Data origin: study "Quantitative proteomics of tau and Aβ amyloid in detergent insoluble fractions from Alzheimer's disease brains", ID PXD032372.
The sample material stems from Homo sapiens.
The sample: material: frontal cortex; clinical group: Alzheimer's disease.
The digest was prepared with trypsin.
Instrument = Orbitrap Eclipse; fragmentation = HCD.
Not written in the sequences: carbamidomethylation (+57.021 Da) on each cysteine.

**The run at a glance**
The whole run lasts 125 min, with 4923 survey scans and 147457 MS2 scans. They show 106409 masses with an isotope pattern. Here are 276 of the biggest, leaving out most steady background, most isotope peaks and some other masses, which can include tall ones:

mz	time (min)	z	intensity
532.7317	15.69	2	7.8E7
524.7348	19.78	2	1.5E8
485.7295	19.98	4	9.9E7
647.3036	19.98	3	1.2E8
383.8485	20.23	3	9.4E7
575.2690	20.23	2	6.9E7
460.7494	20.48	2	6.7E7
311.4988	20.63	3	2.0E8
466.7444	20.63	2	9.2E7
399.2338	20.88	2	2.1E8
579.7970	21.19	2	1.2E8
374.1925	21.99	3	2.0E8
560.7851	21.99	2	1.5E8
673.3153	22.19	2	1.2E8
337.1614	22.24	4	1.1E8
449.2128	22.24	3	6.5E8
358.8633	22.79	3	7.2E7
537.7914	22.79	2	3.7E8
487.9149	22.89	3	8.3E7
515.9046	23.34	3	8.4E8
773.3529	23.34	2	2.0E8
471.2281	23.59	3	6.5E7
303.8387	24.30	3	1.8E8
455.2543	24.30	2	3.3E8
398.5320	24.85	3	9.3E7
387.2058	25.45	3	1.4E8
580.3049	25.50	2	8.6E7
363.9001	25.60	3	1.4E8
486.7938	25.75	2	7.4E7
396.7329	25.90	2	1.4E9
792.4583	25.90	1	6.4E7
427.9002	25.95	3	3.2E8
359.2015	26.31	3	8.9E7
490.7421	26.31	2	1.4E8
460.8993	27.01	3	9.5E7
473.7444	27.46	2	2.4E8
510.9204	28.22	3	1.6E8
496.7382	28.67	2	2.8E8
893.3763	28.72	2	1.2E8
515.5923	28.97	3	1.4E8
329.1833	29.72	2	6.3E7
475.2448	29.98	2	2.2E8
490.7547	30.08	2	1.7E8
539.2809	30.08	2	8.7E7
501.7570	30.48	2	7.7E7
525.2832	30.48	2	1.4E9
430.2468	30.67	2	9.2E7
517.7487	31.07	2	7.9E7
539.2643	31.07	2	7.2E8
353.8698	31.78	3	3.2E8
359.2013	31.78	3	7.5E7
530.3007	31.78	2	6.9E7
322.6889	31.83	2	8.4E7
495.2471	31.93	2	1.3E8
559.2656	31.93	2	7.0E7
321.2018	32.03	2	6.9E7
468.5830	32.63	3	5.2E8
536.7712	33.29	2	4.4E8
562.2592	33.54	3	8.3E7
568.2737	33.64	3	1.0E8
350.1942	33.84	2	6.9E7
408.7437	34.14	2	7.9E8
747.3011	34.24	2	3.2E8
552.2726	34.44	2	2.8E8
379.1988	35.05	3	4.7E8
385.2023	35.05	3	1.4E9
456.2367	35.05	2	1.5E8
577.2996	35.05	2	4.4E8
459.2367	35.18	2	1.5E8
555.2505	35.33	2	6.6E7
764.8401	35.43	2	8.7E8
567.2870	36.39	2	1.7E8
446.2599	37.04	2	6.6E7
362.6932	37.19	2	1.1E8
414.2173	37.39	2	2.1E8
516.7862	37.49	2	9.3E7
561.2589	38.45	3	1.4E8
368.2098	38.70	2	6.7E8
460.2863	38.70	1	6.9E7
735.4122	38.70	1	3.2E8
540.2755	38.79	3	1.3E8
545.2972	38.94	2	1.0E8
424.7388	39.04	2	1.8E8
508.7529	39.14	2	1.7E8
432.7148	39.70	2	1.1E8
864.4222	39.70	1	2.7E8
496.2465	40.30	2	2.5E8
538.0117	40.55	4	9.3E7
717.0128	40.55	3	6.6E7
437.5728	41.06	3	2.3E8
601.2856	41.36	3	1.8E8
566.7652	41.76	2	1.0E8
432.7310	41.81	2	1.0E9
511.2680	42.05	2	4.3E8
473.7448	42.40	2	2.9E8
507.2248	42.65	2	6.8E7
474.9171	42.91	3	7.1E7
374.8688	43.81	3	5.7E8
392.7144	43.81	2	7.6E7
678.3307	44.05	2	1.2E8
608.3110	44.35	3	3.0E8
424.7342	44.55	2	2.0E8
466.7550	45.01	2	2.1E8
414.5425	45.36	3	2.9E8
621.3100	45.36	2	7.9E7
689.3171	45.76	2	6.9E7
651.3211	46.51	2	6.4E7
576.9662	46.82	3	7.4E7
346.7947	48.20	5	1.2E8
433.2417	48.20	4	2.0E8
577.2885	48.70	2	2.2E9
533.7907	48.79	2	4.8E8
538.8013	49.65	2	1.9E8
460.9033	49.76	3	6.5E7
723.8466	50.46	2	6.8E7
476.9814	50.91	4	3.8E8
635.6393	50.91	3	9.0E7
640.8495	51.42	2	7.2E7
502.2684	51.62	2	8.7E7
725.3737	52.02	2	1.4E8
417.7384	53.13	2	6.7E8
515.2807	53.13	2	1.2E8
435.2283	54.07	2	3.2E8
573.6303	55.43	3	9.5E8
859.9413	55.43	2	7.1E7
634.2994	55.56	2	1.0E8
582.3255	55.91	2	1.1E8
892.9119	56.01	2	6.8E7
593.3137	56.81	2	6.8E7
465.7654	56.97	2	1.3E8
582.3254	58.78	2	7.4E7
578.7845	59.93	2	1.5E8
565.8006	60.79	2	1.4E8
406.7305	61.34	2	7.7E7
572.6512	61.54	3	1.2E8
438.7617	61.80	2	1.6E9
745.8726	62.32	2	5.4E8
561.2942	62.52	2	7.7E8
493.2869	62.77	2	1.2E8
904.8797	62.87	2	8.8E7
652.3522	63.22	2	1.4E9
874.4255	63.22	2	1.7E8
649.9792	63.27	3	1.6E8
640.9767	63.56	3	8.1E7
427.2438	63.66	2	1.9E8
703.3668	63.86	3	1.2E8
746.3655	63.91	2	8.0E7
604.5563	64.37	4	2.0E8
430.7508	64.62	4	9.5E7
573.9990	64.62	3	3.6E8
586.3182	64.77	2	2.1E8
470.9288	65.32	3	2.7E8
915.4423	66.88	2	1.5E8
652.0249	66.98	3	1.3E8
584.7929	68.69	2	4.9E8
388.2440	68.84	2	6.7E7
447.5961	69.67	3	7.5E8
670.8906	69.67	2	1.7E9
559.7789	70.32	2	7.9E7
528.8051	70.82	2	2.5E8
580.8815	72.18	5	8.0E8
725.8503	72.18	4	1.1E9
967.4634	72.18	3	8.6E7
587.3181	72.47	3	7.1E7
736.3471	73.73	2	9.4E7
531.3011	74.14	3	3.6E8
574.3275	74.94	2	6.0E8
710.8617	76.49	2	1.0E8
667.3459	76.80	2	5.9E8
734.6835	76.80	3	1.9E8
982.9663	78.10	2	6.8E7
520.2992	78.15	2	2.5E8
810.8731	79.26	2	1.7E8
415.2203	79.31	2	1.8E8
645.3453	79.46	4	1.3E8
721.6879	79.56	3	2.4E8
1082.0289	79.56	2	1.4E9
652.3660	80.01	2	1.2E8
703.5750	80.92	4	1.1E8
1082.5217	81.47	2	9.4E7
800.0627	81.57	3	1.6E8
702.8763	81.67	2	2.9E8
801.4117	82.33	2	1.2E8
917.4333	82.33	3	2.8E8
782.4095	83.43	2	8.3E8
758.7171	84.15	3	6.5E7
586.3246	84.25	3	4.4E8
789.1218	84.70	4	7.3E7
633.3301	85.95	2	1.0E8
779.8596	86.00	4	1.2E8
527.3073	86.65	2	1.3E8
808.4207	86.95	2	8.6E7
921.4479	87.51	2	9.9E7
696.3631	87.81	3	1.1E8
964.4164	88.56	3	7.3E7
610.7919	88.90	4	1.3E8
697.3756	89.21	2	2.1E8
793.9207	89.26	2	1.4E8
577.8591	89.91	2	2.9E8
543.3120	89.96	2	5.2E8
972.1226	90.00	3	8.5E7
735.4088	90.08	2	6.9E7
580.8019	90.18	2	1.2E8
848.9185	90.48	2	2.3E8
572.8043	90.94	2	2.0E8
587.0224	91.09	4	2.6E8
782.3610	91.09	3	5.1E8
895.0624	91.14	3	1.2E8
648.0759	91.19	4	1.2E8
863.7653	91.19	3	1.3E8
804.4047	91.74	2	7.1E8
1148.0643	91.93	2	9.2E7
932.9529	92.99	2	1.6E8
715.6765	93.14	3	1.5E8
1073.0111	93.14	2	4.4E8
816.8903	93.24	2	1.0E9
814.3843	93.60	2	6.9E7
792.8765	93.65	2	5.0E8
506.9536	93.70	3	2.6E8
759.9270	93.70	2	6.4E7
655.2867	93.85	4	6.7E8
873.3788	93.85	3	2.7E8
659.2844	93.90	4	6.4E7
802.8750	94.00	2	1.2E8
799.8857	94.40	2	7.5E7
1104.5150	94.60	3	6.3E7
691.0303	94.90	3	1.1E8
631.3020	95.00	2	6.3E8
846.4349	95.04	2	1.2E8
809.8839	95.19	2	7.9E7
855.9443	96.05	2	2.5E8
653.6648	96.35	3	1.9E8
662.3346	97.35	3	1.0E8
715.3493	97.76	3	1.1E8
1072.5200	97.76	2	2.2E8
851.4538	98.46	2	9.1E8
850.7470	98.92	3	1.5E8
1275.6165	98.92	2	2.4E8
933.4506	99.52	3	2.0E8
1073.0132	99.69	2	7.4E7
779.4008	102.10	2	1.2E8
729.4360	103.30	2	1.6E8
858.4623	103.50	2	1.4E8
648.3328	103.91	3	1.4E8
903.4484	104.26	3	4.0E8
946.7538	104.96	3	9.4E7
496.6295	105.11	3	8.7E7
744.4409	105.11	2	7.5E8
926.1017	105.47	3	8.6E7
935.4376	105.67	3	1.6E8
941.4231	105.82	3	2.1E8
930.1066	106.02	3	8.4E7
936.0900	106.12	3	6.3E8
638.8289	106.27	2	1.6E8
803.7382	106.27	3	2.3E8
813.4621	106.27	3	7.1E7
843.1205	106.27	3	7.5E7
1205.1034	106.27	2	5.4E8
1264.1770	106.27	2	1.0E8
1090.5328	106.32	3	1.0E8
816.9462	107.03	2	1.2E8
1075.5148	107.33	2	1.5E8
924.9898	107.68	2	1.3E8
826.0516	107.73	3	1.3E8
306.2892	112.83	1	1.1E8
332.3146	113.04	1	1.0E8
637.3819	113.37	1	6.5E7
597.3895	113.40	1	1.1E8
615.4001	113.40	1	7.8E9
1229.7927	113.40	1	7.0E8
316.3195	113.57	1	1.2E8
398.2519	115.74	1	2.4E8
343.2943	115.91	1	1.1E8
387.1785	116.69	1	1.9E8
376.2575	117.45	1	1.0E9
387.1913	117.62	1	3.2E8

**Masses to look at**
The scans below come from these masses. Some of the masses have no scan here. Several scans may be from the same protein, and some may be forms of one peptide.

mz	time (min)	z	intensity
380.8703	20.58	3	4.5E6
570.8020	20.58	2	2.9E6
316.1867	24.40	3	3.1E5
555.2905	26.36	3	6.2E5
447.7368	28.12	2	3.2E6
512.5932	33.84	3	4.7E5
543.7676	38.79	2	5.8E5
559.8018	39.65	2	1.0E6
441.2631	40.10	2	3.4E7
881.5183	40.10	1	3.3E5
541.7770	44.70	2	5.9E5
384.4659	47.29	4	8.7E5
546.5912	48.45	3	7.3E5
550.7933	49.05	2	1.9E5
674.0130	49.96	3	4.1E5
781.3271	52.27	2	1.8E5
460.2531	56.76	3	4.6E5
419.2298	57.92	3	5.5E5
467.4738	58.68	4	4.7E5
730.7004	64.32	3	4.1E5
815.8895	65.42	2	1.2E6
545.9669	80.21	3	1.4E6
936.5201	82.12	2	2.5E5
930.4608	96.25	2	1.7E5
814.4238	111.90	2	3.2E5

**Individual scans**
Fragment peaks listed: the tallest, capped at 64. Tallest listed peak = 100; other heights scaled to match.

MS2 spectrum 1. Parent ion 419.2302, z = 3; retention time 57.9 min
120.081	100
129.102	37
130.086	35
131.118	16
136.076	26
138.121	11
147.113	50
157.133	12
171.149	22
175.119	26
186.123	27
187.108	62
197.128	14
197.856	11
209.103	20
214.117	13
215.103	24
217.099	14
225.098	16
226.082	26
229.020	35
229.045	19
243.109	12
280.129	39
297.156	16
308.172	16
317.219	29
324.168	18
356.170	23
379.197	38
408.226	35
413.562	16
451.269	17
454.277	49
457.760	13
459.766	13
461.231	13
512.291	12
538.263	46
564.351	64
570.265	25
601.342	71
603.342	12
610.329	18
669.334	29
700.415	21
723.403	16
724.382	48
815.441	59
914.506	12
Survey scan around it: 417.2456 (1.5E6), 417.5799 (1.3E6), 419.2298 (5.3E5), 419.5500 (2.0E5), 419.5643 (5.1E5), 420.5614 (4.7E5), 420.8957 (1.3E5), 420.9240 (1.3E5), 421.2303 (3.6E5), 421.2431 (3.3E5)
Putative peptide: QNVVDVFHAVK
Confidence in the match: 99%
Close rivals: none
From: Receptor-type tyrosine-protein phosphatase kappa (PTPRK, Q15262)
Annotation: 120.081 (F immonium); 601.342 (y5+); 187.108 (int VD-CO); 815.441 (y7+); 147.113 (y1+); 454.277 (y4+); 538.263 (b5-H2O+); 129.102 (y1-H2O+); 130.086 (y1-NH3+); 408.226 (y7++); 317.219 (y3+); 186.123 (int NV-CO); 226.082 (b2-NH3+); 215.103 (int VD); 356.170 (int FHA); 700.415 (y6+); 209.103 (int HA); 324.168 (b3-H2O+); 308.172 (int HAV); 225.098 (b2-H2O+); 214.117 (int NV); 461.231 (b8-H2O++); 457.760 (y8++); 914.506 (y8+); 243.109 (b2+)

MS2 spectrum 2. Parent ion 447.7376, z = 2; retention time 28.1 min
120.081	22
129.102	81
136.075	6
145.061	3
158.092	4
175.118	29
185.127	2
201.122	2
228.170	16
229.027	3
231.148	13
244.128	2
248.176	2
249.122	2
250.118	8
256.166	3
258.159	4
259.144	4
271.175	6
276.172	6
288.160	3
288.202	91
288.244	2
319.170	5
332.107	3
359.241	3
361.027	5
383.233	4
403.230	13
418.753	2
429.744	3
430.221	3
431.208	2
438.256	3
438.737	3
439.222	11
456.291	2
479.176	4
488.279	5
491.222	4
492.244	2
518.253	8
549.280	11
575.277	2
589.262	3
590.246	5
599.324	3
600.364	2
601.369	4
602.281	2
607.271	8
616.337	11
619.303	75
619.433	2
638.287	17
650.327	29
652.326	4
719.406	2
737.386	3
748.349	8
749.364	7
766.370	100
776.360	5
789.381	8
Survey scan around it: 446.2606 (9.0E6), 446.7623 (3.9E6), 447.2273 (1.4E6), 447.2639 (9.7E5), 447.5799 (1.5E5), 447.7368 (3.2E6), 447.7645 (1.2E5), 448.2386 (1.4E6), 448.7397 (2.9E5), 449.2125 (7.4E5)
Putative peptide: KFTDDLR
Confidence in the match: 99%
Close rivals: none
From: IQ motif and SEC7 domain-containing protein 1 (IQSEC1, Q6DN90)
Annotation: 766.370 (y6+); 288.202 (y2+); 619.303 (y5+); 175.118 (y1+); 120.081 (F immonium); 403.230 (y3+); 439.222 (precursor-NH3++); 607.271 (b5+); 518.253 (y4+); 276.172 (b2+); 271.175 (y2-NH3+); 590.246 (b5-NH3+); 158.092 (y1-NH3+); 259.144 (b2-NH3+); 258.159 (b2-H2O+); 479.176 (int FTDD); 589.262 (b5-H2O+); 332.107 (int TDD); 248.176 (a2+); 249.122 (int FT); 602.281 (y5-NH3+); 492.244 (b4+)

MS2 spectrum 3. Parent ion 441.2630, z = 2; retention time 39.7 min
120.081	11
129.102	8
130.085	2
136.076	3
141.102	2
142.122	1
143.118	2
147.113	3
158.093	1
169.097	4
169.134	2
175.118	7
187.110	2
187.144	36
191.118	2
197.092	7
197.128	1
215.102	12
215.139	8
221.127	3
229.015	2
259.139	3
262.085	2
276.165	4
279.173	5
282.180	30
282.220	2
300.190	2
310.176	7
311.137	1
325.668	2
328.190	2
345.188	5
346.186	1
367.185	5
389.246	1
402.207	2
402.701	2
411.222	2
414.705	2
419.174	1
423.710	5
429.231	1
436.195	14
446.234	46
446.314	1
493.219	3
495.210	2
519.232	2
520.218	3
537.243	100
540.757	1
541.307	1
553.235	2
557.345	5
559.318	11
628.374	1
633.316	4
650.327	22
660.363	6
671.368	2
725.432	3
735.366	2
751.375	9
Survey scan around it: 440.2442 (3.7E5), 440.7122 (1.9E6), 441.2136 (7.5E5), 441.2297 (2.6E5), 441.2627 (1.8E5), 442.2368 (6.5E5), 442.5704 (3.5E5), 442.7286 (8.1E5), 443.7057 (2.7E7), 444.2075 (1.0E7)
Putative peptide: GVPAPAITR
Confidence in the match: 90%
Close rivals: none
From: KH domain-containing, RNA-binding, signal transduction-associated protein 3 (KHDRBS3, O75525)
Annotation: 129.102 (a2+); 175.118 (y1+); 557.345 (y5+); 279.173 (y5++); 276.165 (y2+); 725.432 (y7+); 259.139 (y2-NH3+); 628.374 (y6+); 158.093 (y1-NH3+); 389.246 (y3+)

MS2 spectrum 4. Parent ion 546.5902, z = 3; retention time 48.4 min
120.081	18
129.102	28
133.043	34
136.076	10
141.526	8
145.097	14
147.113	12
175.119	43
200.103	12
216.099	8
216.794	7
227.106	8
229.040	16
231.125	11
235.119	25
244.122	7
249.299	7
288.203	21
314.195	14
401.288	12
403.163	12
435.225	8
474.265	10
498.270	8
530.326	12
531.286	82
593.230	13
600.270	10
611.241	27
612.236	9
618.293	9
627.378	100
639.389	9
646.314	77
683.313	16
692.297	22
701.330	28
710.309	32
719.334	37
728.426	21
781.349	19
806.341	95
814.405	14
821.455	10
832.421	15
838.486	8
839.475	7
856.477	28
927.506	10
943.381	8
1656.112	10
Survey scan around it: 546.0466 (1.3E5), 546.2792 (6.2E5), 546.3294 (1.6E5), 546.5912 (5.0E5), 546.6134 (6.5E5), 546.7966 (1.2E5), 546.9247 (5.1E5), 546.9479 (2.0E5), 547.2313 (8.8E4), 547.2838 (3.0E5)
Putative peptide: KCELSTLCDGGELR
Confidence in the match: 99%
Close rivals: none
From: Diacylglycerol kinase gamma (DGKG, P49619)
Annotation: 806.341 (y7+); 531.286 (y5+); 646.314 (y6+); 175.119 (y1+); 719.334 (b6+); 133.043 (C(cam) immonium); 701.330 (b6-H2O+); 288.203 (y2+); 832.421 (b7+); 814.405 (b7-H2O+); 403.163 (int CEL); 600.270 (b5-H2O+); 474.265 (y4+); 618.293 (b5+)
Likely co-fragmented peptide: HPSSDSVAQTPELLR [z=3] - 235.119 (b2+); 401.288 (y3+); 530.326 (y4+); 611.241 (b6+); 627.378 (y5+); 710.309 (b7+); 728.426 (y6+); 781.349 (b8+)

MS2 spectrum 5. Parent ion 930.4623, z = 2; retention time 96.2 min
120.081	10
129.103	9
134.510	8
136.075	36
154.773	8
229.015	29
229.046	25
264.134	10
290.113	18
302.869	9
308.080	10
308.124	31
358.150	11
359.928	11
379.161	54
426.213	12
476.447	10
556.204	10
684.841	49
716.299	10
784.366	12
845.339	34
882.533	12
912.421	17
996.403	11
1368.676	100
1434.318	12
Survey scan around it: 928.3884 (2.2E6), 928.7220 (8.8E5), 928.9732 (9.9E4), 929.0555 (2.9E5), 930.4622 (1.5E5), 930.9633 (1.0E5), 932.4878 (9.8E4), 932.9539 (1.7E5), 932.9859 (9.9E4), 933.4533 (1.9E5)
Putative peptide: GSYAIPGDCGPPLSDLLK
Confidence in the match: 60%
Close rivals: none
From: Serine/threonine-protein kinase STK11 (STK11, Q15831), if the peptide is right
Annotation: 1368.676 (y13+); 379.161 (b4+); 684.841 (y13++); 136.075 (Y immonium); 308.124 (b3+); 290.113 (b3-H2O+); 882.533 (y8+); 129.103 (y1-H2O+)

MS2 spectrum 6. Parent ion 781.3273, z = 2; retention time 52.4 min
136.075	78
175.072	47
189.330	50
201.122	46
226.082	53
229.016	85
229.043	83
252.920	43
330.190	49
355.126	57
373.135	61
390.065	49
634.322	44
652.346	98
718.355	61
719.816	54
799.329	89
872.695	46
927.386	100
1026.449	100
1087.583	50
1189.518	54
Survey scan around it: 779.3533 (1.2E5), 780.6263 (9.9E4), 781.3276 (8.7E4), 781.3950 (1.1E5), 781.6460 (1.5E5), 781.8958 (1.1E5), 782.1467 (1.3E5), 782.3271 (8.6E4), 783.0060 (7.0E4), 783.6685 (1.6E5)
Putative peptide: ENEYVQDEFTCK
Confidence in the match: 90%
Close rivals: none
From: Metabotropic glutamate receptor 1 (GRM1, Q13255)
Annotation: 1026.449 (y8+); 927.386 (y7+); 799.329 (y6+); 136.075 (Y immonium); 373.135 (b3+); 355.126 (b3-H2O+); 1189.518 (y9+); 226.082 (b2-H2O+)

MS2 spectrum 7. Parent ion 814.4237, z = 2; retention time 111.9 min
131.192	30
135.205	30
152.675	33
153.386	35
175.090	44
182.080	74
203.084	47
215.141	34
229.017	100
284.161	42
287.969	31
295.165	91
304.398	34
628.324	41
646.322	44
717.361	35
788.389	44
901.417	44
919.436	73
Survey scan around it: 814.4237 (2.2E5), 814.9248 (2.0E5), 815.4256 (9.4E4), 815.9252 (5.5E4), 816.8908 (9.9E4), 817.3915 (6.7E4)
Putative peptide: AMTTGAIAAMLSTILY
Confidence in the match: 90%
Close rivals: none
From: Proteasome subunit beta type-1 (PSMB1, P20618)
Annotation: 295.165 (y2+); 182.080 (y1+); 919.436 (b10+); 203.084 (b2+); 901.417 (b10-H2O+); 175.090 (a2+); 788.389 (b9+); 646.322 (b7+); 717.361 (b8+); 215.141 (int TI)

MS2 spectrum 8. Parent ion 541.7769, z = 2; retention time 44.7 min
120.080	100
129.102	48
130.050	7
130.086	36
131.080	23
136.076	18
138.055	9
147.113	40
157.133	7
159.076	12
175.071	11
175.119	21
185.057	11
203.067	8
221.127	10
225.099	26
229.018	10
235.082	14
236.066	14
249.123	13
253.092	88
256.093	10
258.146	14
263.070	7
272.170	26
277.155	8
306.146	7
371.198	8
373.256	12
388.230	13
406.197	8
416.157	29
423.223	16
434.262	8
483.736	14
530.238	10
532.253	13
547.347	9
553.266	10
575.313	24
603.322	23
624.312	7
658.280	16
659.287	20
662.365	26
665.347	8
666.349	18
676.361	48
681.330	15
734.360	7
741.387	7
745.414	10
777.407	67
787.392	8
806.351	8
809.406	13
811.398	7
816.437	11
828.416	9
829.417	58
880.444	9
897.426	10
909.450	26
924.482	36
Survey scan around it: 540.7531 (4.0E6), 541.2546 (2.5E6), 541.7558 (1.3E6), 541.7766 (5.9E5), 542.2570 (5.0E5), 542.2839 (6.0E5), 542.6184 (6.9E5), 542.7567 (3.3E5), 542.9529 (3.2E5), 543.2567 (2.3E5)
Putative peptide: SAFTTSDVVR
Confidence in the match: 99%
Close rivals: none
From: Metabotropic glutamate receptor 1 (GRM1, Q13255)
Annotation: 120.080 (F immonium); 777.407 (y7+); 676.361 (y6+); 924.482 (y8+); 575.313 (y5+); 131.080 (a2+); 175.119 (y1+); 373.256 (y3+); 159.076 (b2+); 306.146 (b3+)
Likely co-fragmented peptide: DHYLEFEK [z=2] - 147.113 (y1+); 253.092 (b2+); 416.157 (b3+); 423.223 (y3+); 658.280 (b5+); 665.347 (y5+); 828.416 (y6+)

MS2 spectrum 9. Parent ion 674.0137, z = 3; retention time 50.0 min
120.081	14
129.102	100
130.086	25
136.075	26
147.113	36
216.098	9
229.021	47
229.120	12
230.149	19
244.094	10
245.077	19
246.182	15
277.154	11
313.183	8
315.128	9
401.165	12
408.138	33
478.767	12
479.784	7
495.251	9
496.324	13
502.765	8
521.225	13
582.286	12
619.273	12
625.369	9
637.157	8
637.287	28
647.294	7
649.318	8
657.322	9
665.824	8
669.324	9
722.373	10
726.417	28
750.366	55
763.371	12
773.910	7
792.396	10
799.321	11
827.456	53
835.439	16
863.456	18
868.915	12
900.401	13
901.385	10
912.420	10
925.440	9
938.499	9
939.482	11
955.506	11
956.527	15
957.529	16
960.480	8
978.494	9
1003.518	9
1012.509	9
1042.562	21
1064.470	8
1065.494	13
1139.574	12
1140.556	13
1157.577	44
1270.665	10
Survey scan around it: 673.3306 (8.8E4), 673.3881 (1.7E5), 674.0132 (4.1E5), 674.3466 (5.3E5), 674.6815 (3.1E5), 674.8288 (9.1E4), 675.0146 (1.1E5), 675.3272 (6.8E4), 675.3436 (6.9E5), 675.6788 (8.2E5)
Putative peptide: TKDEYLINSQTTEHIVK selected as M+1
Confidence in the match: 90%
Close rivals: none
From: Isoleucine--tRNA ligase, mitochondrial (IARS2, Q9NSE4)
Annotation: 129.102 (y1-H2O+); 750.366 (b6+); 827.456 (y7+); 147.113 (y1+); 408.138 (int DEY); 637.287 (b5+); 726.417 (y6+); 136.075 (Y immonium); 130.086 (y1-NH3+); 1042.562 (y9+); 230.149 (b2+); 863.456 (b7+); 246.182 (y2+); 521.225 (int DEYL); 496.324 (y4+); 1139.574 (y10-NH3+); 619.273 (b5-H2O+); 955.506 (y8+); 722.373 (a6+); 938.499 (y8-NH3+); 625.369 (y5+); 313.183 (y5++); 960.480 (b8-NH3+)

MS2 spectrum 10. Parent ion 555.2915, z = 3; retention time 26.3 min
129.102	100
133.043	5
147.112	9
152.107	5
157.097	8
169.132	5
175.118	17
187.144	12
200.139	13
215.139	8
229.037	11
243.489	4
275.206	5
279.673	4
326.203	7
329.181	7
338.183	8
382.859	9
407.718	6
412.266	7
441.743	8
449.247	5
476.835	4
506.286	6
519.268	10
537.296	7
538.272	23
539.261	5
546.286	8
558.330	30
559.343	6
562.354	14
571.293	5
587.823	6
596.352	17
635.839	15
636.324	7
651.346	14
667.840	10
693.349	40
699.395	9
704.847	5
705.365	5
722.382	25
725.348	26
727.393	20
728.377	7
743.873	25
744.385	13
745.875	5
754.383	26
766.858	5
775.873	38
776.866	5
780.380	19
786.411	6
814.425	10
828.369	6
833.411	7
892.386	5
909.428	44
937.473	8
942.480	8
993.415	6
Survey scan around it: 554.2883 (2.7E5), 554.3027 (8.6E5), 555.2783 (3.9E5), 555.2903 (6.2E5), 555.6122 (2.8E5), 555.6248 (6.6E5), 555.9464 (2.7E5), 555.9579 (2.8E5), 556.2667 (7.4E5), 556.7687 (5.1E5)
Putative peptide: GVVRPSMSQCSSLKK
Confidence in the match: 99%
Close rivals: none
From: IQ motif and SEC7 domain-containing protein 1 (IQSEC1, Q6DN90)
Annotation: 129.102 (a2+); 754.383 (y13++); 722.382 (y6+); 727.393 (b7+); 596.352 (b6+); 562.354 (y5+); 814.425 (b8+); 147.112 (y1+); 699.395 (a7+); 942.480 (b9+); 937.473 (y8+); 157.097 (b2+); 833.411 (y7-NH3+); 412.266 (b4+); 407.718 (b8++); 133.043 (C(cam) immonium); 704.847 (y12++); 705.365 (y6-NH3+); 745.875 (y13-NH3++); 275.206 (y2+)

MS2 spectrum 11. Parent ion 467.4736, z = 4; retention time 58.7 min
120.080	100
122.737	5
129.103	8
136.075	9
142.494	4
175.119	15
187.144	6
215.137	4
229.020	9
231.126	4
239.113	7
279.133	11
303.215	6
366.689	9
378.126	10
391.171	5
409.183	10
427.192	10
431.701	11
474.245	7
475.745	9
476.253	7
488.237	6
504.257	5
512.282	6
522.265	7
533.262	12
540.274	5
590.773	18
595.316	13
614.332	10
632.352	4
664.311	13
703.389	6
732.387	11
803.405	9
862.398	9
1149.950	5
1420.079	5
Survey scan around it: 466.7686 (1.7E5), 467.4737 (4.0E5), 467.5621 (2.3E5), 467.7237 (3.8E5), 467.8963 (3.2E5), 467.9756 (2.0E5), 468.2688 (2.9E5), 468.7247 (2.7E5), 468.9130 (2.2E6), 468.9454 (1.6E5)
Putative peptide: HTTSIFDDFAHYEKR
Confidence in the match: 99%
Close rivals: none
From: YTH domain-containing family protein 3 (YTHDF3, Q7Z739) (or a close relative)
Annotation: 120.080 (F immonium); 590.773 (y9++); 175.119 (y1+); 664.311 (y10++); 595.316 (y4+); 533.262 (y8++); 732.387 (y5+); 409.183 (b4-H2O+); 378.126 (int FDD); 427.192 (b4+); 136.075 (Y immonium); 366.689 (y5++); 475.745 (y7++); 803.405 (y6+); 522.265 (b5-H2O+); 239.113 (b2+); 512.282 (a5+); 303.215 (y2+); 540.274 (b5+)

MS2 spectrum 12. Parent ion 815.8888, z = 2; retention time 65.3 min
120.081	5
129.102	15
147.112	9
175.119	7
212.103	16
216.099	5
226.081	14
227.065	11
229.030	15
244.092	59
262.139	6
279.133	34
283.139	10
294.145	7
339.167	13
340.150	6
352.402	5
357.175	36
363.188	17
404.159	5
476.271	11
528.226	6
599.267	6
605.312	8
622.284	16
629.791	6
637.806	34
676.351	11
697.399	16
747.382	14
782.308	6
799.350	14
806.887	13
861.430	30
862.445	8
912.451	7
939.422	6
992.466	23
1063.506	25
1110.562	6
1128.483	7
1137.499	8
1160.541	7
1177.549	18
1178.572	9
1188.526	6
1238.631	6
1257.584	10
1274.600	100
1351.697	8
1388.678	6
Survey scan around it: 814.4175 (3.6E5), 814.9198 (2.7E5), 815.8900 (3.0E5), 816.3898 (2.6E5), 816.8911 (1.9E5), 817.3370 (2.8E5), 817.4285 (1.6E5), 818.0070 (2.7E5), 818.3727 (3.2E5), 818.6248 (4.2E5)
Putative peptide: QDLPNAMNAAEITDK
Confidence in the match: 99%
Close rivals: none
From: ADP-ribosylation factor 1 (ARF1, P84077) (or a close relative)
Annotation: 1274.600 (y12+); 244.092 (b2+); 357.175 (b3+); 637.806 (y12++); 861.430 (y8+); 1063.506 (y10+); 992.466 (y9+); 1177.549 (y11+); 363.188 (y3+); 212.103 (int PN); 622.284 (b6-NH3+); 129.102 (y1-H2O+); 226.081 (b2-H2O+); 747.382 (y7+); 339.167 (b3-H2O+); 806.887 (precursor-H2O++); 476.271 (y4+); 227.065 (b2-NH3+); 676.351 (y6+); 283.139 (int PNA); 1257.584 (y12-NH3+); 147.112 (y1+); 605.312 (y5+); 1137.499 (b11-H2O+); 262.139 (y2+); 528.226 (int PNAMN); 340.150 (b3-NH3+); 216.099 (a2+)

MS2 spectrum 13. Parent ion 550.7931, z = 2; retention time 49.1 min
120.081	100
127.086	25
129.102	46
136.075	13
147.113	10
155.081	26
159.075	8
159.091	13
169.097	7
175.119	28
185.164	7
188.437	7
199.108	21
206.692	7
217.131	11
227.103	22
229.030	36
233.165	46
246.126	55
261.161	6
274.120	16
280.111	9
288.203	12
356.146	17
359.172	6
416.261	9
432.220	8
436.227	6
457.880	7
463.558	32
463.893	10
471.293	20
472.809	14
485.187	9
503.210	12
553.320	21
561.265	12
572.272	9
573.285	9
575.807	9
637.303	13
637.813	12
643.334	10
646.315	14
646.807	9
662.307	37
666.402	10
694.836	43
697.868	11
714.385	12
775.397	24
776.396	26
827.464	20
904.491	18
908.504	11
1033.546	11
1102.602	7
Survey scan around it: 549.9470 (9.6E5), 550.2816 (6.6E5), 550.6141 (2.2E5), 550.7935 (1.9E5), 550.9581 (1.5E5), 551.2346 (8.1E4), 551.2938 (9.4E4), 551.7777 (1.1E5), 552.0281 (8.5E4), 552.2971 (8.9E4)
Putative peptide: CILAGDPAVGK
Confidence in the match: 70%
Close rivals: none
From: Intraflagellar transport protein 27 homolog (IFT27, Q9BW83), if the peptide is right
Annotation: 246.126 (a2+); 129.102 (y1-H2O+); 471.293 (y5+); 827.464 (y9+); 274.120 (b2+); 714.385 (y8+); 643.334 (y7+); 147.113 (y1+)
Likely co-fragmented peptide: FLPEEEKLTEQER [z=3] - 175.119 (y1+); 261.161 (b2+); 432.220 (y3+); 561.265 (y4+); 662.307 (y5+); 775.397 (y6+)

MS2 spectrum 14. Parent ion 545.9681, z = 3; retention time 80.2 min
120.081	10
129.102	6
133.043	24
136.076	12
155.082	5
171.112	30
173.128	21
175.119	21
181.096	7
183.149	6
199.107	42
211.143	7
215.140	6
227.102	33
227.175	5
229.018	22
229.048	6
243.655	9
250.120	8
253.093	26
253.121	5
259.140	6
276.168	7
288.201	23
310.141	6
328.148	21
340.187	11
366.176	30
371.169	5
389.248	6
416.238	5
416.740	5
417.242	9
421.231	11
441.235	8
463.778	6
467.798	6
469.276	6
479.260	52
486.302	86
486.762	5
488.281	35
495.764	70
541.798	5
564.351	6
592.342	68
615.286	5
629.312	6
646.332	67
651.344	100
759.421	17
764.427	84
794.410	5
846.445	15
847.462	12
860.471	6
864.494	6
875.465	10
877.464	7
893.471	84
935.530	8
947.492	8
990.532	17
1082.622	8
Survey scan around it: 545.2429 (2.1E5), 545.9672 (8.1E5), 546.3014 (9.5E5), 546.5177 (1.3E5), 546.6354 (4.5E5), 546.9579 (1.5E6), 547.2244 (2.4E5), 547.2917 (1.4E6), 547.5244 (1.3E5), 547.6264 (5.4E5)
Putative peptide: DHILLPTSICPITR
Confidence in the match: 99%
Close rivals: none
From: Diacylglycerol kinase gamma (DGKG, P49619)
Annotation: 486.302 (y4+); 592.342 (b5+); 646.332 (y5+); 479.260 (b4+); 366.176 (b3+); 253.093 (b2+); 133.043 (C(cam) immonium); 175.119 (y1+); 759.421 (y6+); 846.445 (y7+); 243.655 (y4++); 947.492 (y8+); 877.464 (b8+); 276.168 (y2+); 389.248 (y3+); 564.351 (a5+); 469.276 (y4-NH3+); 629.312 (y5-NH3+); 259.140 (y2-NH3+)

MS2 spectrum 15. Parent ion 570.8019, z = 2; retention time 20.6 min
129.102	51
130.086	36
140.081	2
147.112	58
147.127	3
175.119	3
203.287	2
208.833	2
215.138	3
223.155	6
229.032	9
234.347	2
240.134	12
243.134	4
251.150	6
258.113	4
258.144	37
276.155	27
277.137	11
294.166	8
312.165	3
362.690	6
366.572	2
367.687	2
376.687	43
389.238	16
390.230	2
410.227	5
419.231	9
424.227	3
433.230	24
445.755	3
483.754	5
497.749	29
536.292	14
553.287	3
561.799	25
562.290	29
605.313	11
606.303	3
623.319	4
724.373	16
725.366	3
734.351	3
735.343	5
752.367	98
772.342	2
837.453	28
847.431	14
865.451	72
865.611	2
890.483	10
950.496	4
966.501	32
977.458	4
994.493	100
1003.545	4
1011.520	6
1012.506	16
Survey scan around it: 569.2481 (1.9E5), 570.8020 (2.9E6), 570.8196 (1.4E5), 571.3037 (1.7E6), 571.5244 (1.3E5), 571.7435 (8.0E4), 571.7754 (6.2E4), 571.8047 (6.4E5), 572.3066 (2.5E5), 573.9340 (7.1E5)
Putative peptide: HRIESELEK
Confidence in the match: 99%
Close rivals: none
From: IQ motif and SEC7 domain-containing protein 1 (IQSEC1, Q6DN90)
Annotation: 994.493 (b8+); 752.367 (b6+); 865.451 (b7+); 147.112 (y1+); 129.102 (y1-H2O+); 376.687 (b6++); 258.144 (y2-H2O+); 130.086 (y1-NH3+); 966.501 (a8+); 562.290 (precursor-NH3++); 497.749 (b8++); 837.453 (a7+); 276.155 (y2+); 561.799 (precursor-H2O++); 433.230 (b7++); 389.238 (y3+); 724.373 (a6+); 847.431 (y7+); 536.292 (b4+); 277.137 (b2-NH3+); 605.313 (y5+); 294.166 (b2+); 735.343 (b6-NH3+); 977.458 (b8-NH3+); 1003.545 (y8+); 243.134 (int IE); 623.319 (b5+); 734.351 (y6+); 424.227 (y7++); 312.165 (b5++); 215.138 (int IE-CO); 606.303 (b5-NH3+)

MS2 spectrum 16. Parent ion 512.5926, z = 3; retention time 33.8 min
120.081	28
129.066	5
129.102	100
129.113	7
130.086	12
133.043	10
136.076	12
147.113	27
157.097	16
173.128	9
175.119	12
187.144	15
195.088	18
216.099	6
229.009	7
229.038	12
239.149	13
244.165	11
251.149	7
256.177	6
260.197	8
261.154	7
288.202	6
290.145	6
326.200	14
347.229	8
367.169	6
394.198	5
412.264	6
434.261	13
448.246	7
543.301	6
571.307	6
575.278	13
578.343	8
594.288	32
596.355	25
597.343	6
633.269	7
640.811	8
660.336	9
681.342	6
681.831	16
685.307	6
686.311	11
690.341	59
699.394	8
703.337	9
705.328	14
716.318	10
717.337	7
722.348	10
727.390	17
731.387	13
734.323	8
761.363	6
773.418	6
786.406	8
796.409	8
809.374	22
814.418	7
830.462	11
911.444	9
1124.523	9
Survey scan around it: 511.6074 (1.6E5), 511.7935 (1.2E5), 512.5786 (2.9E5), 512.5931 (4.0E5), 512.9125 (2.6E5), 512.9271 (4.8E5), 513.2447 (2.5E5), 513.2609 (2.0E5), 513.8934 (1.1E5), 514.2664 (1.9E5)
Compared with scan 10, this peptide measures about 128.10 Da lighter. Recurring here: scan 10's b2+, b4+, b6+, b7+, b8+ and y1+. Shifted by that mass, divided by the ion's charge: scan 10's y5+ to 434.261 (y4+ here), y6+ to 594.288 (y5+ here), y8+ to 809.374 (y7+ here), y12++ to 640.811 (y11++ here), y13++ to 690.341 (y12++ here).
Putative peptide: GVVRPSMSQCSSLK
Confidence in the match: 99%
Close rivals: none
From: IQ motif and SEC7 domain-containing protein 1 (IQSEC1, Q6DN90)
Annotation: 129.102 (a2+); 690.341 (y12++); 594.288 (y5+); 147.113 (y1+); 596.355 (b6+); 809.374 (y7+); 727.390 (b7+); 681.831 (y12-NH3++); 157.097 (b2+); 705.328 (y6-NH3+); 434.261 (y4+); 130.086 (y1-NH3+); 133.043 (C(cam) immonium); 722.348 (y6+); 699.394 (a7+); 640.811 (y11++); 347.229 (y3+); 796.409 (b8-H2O+); 260.197 (y2+); 578.343 (b6-H2O+); 814.418 (b8+); 129.113 (R immonium); 256.177 (int VR); 412.264 (b4+); 216.099 (int SQ); 681.342 (y12-H2O++)

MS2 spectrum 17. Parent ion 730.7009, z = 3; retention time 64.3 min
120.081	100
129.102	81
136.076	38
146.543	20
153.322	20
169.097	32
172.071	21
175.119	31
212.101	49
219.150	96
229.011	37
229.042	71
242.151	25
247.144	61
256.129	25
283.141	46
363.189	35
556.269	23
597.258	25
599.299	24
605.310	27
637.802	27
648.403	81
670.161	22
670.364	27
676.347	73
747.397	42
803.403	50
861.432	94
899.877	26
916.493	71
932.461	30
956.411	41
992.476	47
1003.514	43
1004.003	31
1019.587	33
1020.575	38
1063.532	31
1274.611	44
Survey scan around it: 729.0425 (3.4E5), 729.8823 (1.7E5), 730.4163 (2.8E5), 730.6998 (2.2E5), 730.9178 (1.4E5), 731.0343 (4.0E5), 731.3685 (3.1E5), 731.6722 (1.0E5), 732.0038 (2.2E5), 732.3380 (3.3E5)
Against scan 12, this peptide measures about 559.32 Da heavier. Shared peaks include scan 12's y3+, y5+, y6+, y7+, y8+, y9+, y12+ and y12++. Moved by the same mass: scan 12's b2+ to 803.403 (b7+ here), b3+ to 916.493 (b8+ here).
Putative peptide: VFANKQDLPNAMNAAEITDK
Confidence in the match: 90%
Close rivals: none
From: ADP-ribosylation factor 1 (ARF1, P84077) (or a close relative)
Annotation: 120.081 (F immonium); 219.150 (a2+); 861.432 (y8+); 129.102 (y1-H2O+); 676.347 (y6+); 916.493 (b8+); 247.144 (b2+); 803.403 (b7+); 212.101 (int PN); 992.476 (y9+); 283.141 (int PNA); 1274.611 (y12+); 747.397 (y7+); 363.189 (y3+); 637.802 (y12++); 605.310 (y5+); 670.364 (b6-H2O+)

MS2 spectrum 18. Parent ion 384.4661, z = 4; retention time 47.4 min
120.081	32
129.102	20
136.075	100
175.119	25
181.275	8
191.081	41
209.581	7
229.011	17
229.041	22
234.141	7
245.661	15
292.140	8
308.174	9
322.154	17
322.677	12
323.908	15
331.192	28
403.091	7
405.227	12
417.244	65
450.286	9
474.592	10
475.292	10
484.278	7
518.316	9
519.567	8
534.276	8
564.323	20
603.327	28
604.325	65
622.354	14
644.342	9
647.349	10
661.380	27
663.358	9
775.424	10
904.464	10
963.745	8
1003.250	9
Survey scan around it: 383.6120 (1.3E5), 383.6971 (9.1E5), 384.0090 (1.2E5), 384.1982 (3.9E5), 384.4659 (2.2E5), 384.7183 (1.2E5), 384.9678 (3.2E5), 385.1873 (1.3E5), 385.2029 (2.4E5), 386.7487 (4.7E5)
Putative peptide: LPGHLLENPNFKR
Confidence in the match: 99%
Close rivals: none
From: Metabotropic glutamate receptor 1 (GRM1, Q13255)
Annotation: 120.081 (F immonium); 331.192 (y5++); 661.380 (y5+); 175.119 (y1+); 564.323 (y4+); 405.227 (b4+); 322.677 (y5-NH3++); 647.349 (int PGHLLE); 775.424 (y6+); 474.592 (y12+++); 904.464 (y7+); 450.286 (y3+); 518.316 (b5+); 644.342 (y5-NH3+); 308.174 (int GHL); 292.140 (int PGH); 534.276 (b10-H2O++)

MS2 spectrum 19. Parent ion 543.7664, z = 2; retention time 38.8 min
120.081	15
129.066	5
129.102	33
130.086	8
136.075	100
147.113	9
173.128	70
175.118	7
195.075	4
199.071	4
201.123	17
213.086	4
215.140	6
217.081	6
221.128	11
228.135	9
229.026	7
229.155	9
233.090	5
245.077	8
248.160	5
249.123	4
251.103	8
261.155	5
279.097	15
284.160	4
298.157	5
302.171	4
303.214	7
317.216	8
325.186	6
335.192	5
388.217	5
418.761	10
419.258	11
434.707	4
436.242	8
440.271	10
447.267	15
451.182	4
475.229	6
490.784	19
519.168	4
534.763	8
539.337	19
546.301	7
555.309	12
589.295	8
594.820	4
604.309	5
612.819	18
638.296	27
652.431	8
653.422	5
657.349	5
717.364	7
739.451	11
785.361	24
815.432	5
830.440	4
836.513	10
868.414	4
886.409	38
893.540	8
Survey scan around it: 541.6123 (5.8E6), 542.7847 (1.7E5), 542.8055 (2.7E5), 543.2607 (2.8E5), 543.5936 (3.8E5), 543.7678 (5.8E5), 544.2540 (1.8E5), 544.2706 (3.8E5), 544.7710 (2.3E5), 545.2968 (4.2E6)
Putative peptide: SLTFSDTSTK
Confidence in the match: 99%
Close rivals: none
From: Metabotropic glutamate receptor 1 (GRM1, Q13255)
Annotation: 173.128 (a2+); 886.409 (y8+); 129.102 (y1-H2O+); 638.296 (y6+); 785.361 (y7+); 201.123 (b2+); 120.081 (F immonium); 147.113 (y1+); 436.242 (y4+); 130.086 (y1-NH3+); 534.763 (precursor-H2O++); 248.160 (y2+); 335.192 (y3+); 302.171 (b3+); 284.160 (b3-H2O+); 451.182 (int TFSD); 434.707 (y8-H2O++); 868.414 (y8-H2O+)

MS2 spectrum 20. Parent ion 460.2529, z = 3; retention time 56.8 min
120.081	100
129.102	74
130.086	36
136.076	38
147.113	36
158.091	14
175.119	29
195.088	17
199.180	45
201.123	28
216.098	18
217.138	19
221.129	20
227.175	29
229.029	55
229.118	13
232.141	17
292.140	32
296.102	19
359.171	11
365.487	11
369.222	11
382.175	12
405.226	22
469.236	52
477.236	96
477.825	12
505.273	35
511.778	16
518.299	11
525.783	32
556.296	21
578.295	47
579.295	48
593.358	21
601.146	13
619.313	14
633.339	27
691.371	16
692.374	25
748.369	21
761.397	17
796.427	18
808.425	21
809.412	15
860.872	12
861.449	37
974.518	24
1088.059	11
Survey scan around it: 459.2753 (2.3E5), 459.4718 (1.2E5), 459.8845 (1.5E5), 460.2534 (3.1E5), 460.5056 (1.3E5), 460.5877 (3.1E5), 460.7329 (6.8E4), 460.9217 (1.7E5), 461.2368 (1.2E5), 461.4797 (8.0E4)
Compared with scan 18, this peptide measures about 156.10 Da lighter. The peaks in common include that scan's b4+. Shifted by that mass: that scan's y5+ to 505.273 (y4+ here), y6+ to 619.313 (y5+ here), y7+ to 748.369 (y6+ here).
Putative peptide: LPGHLLENPNFK
Confidence in the match: 99%
Close rivals: none
From: Metabotropic glutamate receptor 1 (GRM1, Q13255)
Annotation: 120.081 (F immonium); 129.102 (y1-H2O+); 861.449 (y7+); 130.086 (y1-NH3+); 147.113 (y1+); 505.273 (y4+); 292.140 (int PGH); 633.339 (y11++); 974.518 (y8+); 405.226 (b4+); 556.296 (y9++); 748.369 (y6+); 619.313 (y5+); 518.299 (b5+); 359.171 (int PNF)

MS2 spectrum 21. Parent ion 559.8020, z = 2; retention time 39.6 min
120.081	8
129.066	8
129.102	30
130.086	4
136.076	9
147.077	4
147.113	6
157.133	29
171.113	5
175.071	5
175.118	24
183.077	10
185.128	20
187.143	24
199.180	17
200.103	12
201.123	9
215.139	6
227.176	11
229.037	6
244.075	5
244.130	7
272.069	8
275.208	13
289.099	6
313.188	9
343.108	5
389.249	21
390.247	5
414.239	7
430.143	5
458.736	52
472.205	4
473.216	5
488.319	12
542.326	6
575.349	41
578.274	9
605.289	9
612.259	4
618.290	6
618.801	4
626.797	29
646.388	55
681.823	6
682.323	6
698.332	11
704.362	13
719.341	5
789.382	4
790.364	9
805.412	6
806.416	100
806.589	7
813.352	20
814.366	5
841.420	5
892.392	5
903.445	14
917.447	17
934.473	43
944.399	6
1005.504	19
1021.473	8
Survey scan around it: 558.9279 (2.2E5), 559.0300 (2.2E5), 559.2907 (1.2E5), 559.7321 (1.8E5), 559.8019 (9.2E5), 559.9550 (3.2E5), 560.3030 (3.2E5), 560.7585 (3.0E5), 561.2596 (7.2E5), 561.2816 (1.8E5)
Putative peptide: LAQCASVTIR
Confidence in the match: 99%
Close rivals: none
From: Diacylglycerol kinase gamma (DGKG, P49619)
Annotation: 806.416 (y7+); 646.388 (y6+); 458.736 (y8-H2O++); 934.473 (y8+); 575.349 (y5+); 157.133 (a2+); 175.118 (y1+); 187.143 (int TI-CO); 389.249 (y3+); 185.128 (b2+); 1005.504 (y9+); 917.447 (y8-NH3+); 200.103 (int AQ); 488.319 (y4+); 201.123 (int VT); 313.188 (b3+); 215.139 (int TI); 473.216 (b4+); 814.366 (b8-NH3+)

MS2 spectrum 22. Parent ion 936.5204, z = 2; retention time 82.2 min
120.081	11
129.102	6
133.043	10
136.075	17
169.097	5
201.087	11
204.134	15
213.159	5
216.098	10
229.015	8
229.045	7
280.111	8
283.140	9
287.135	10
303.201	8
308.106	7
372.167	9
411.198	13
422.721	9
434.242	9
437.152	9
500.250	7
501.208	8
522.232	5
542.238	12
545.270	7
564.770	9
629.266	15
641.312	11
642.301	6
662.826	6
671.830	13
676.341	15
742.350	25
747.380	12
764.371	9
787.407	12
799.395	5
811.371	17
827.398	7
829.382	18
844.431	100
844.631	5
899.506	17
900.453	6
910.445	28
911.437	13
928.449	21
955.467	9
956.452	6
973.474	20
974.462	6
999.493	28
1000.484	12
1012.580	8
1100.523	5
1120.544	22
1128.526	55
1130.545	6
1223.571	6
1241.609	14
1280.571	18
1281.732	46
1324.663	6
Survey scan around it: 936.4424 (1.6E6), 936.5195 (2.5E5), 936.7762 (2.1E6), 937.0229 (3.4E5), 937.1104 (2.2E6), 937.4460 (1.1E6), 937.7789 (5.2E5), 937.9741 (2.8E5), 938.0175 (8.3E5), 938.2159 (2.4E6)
Putative peptide: not identified

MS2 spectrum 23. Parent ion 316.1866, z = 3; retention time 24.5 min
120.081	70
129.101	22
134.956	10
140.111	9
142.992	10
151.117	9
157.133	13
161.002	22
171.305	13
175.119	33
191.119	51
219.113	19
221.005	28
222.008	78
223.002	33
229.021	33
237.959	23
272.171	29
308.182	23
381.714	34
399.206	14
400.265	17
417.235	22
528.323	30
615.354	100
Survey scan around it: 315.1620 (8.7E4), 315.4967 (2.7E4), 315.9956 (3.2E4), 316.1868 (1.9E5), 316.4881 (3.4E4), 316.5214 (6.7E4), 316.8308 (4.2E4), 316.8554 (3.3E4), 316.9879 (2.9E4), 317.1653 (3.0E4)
Putative peptide: LAFSQKPR
Confidence in the match: 99%
Close rivals: none
From: Diacylglycerol kinase gamma (DGKG, P49619)
Annotation: 615.354 (y5+); 120.081 (F immonium); 191.119 (int AF-CO); 381.714 (y6++); 175.119 (y1+); 528.323 (y4+); 272.171 (y2+); 308.182 (y5++); 417.235 (y7++); 219.113 (int AF); 400.265 (y3+); 157.133 (a2+)

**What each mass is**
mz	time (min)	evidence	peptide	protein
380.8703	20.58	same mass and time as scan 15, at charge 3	HRIESELEK	IQSEC1
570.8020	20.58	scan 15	HRIESELEK	IQSEC1
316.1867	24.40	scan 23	LAFSQKPR	DGKG
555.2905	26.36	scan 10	GVVRPSMSQCSSLKK	IQSEC1
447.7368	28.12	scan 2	KFTDDLR	IQSEC1
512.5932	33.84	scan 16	GVVRPSMSQCSSLK	IQSEC1
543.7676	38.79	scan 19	SLTFSDTSTK	GRM1
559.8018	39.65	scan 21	LAQCASVTIR	DGKG
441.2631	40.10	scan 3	GVPAPAITR	KHDRBS3
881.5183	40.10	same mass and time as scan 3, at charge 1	GVPAPAITR	KHDRBS3
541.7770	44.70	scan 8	SAFTTSDVVR	GRM1
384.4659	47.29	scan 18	LPGHLLENPNFKR	GRM1
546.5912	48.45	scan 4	KCELSTLCDGGELR	DGKG
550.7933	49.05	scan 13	CILAGDPAVGK (uncertain)	IFT27, if the peptide is right
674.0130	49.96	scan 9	TKDEYLINSQTTEHIVK selected as M+1	IARS2
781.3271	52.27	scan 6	ENEYVQDEFTCK	GRM1
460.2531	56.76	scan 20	LPGHLLENPNFK	GRM1
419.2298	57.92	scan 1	QNVVDVFHAVK	PTPRK
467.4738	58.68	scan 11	HTTSIFDDFAHYEKR	YTHDF3 (or a close relative)
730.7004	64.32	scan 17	VFANKQDLPNAMNAAEITDK	ARF1 (or a close relative)
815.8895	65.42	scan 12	QDLPNAMNAAEITDK	ARF1 (or a close relative)
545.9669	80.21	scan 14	DHILLPTSICPITR	DGKG
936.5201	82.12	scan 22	unknown	-
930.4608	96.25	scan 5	GSYAIPGDCGPPLSDLLK (uncertain)	STK11, if the peptide is right
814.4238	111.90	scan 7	AMTTGAIAAMLSTILY	PSMB1

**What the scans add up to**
- Scans 2, 10, 15 and 16: 4 peptides of IQ motif and SEC7 domain-containing protein 1 (IQSEC1, Q6DN90). These scans cover residues 852-858, 870-878 and 881-895 of its 963 residues.
- Scans 4, 14, 21 and 23: 4 peptides of Diacylglycerol kinase gamma (DGKG, P49619). These scans cover residues 77-84, 376-403 and 730-739 of its 791 residues.
- Scans 6, 8, 18, 19 and 20: 5 peptides of Metabotropic glutamate receptor 1 (GRM1, Q13255). These scans cover residues 380-392, 552-563, 848-857 and 943-952 of its 1194 residues.
- Scans 12 and 17: 2 peptides of ADP-ribosylation factor 1 (ARF1, P84077). These scans cover residues 123-142 of its 181 residues. Each could also come from a close relative.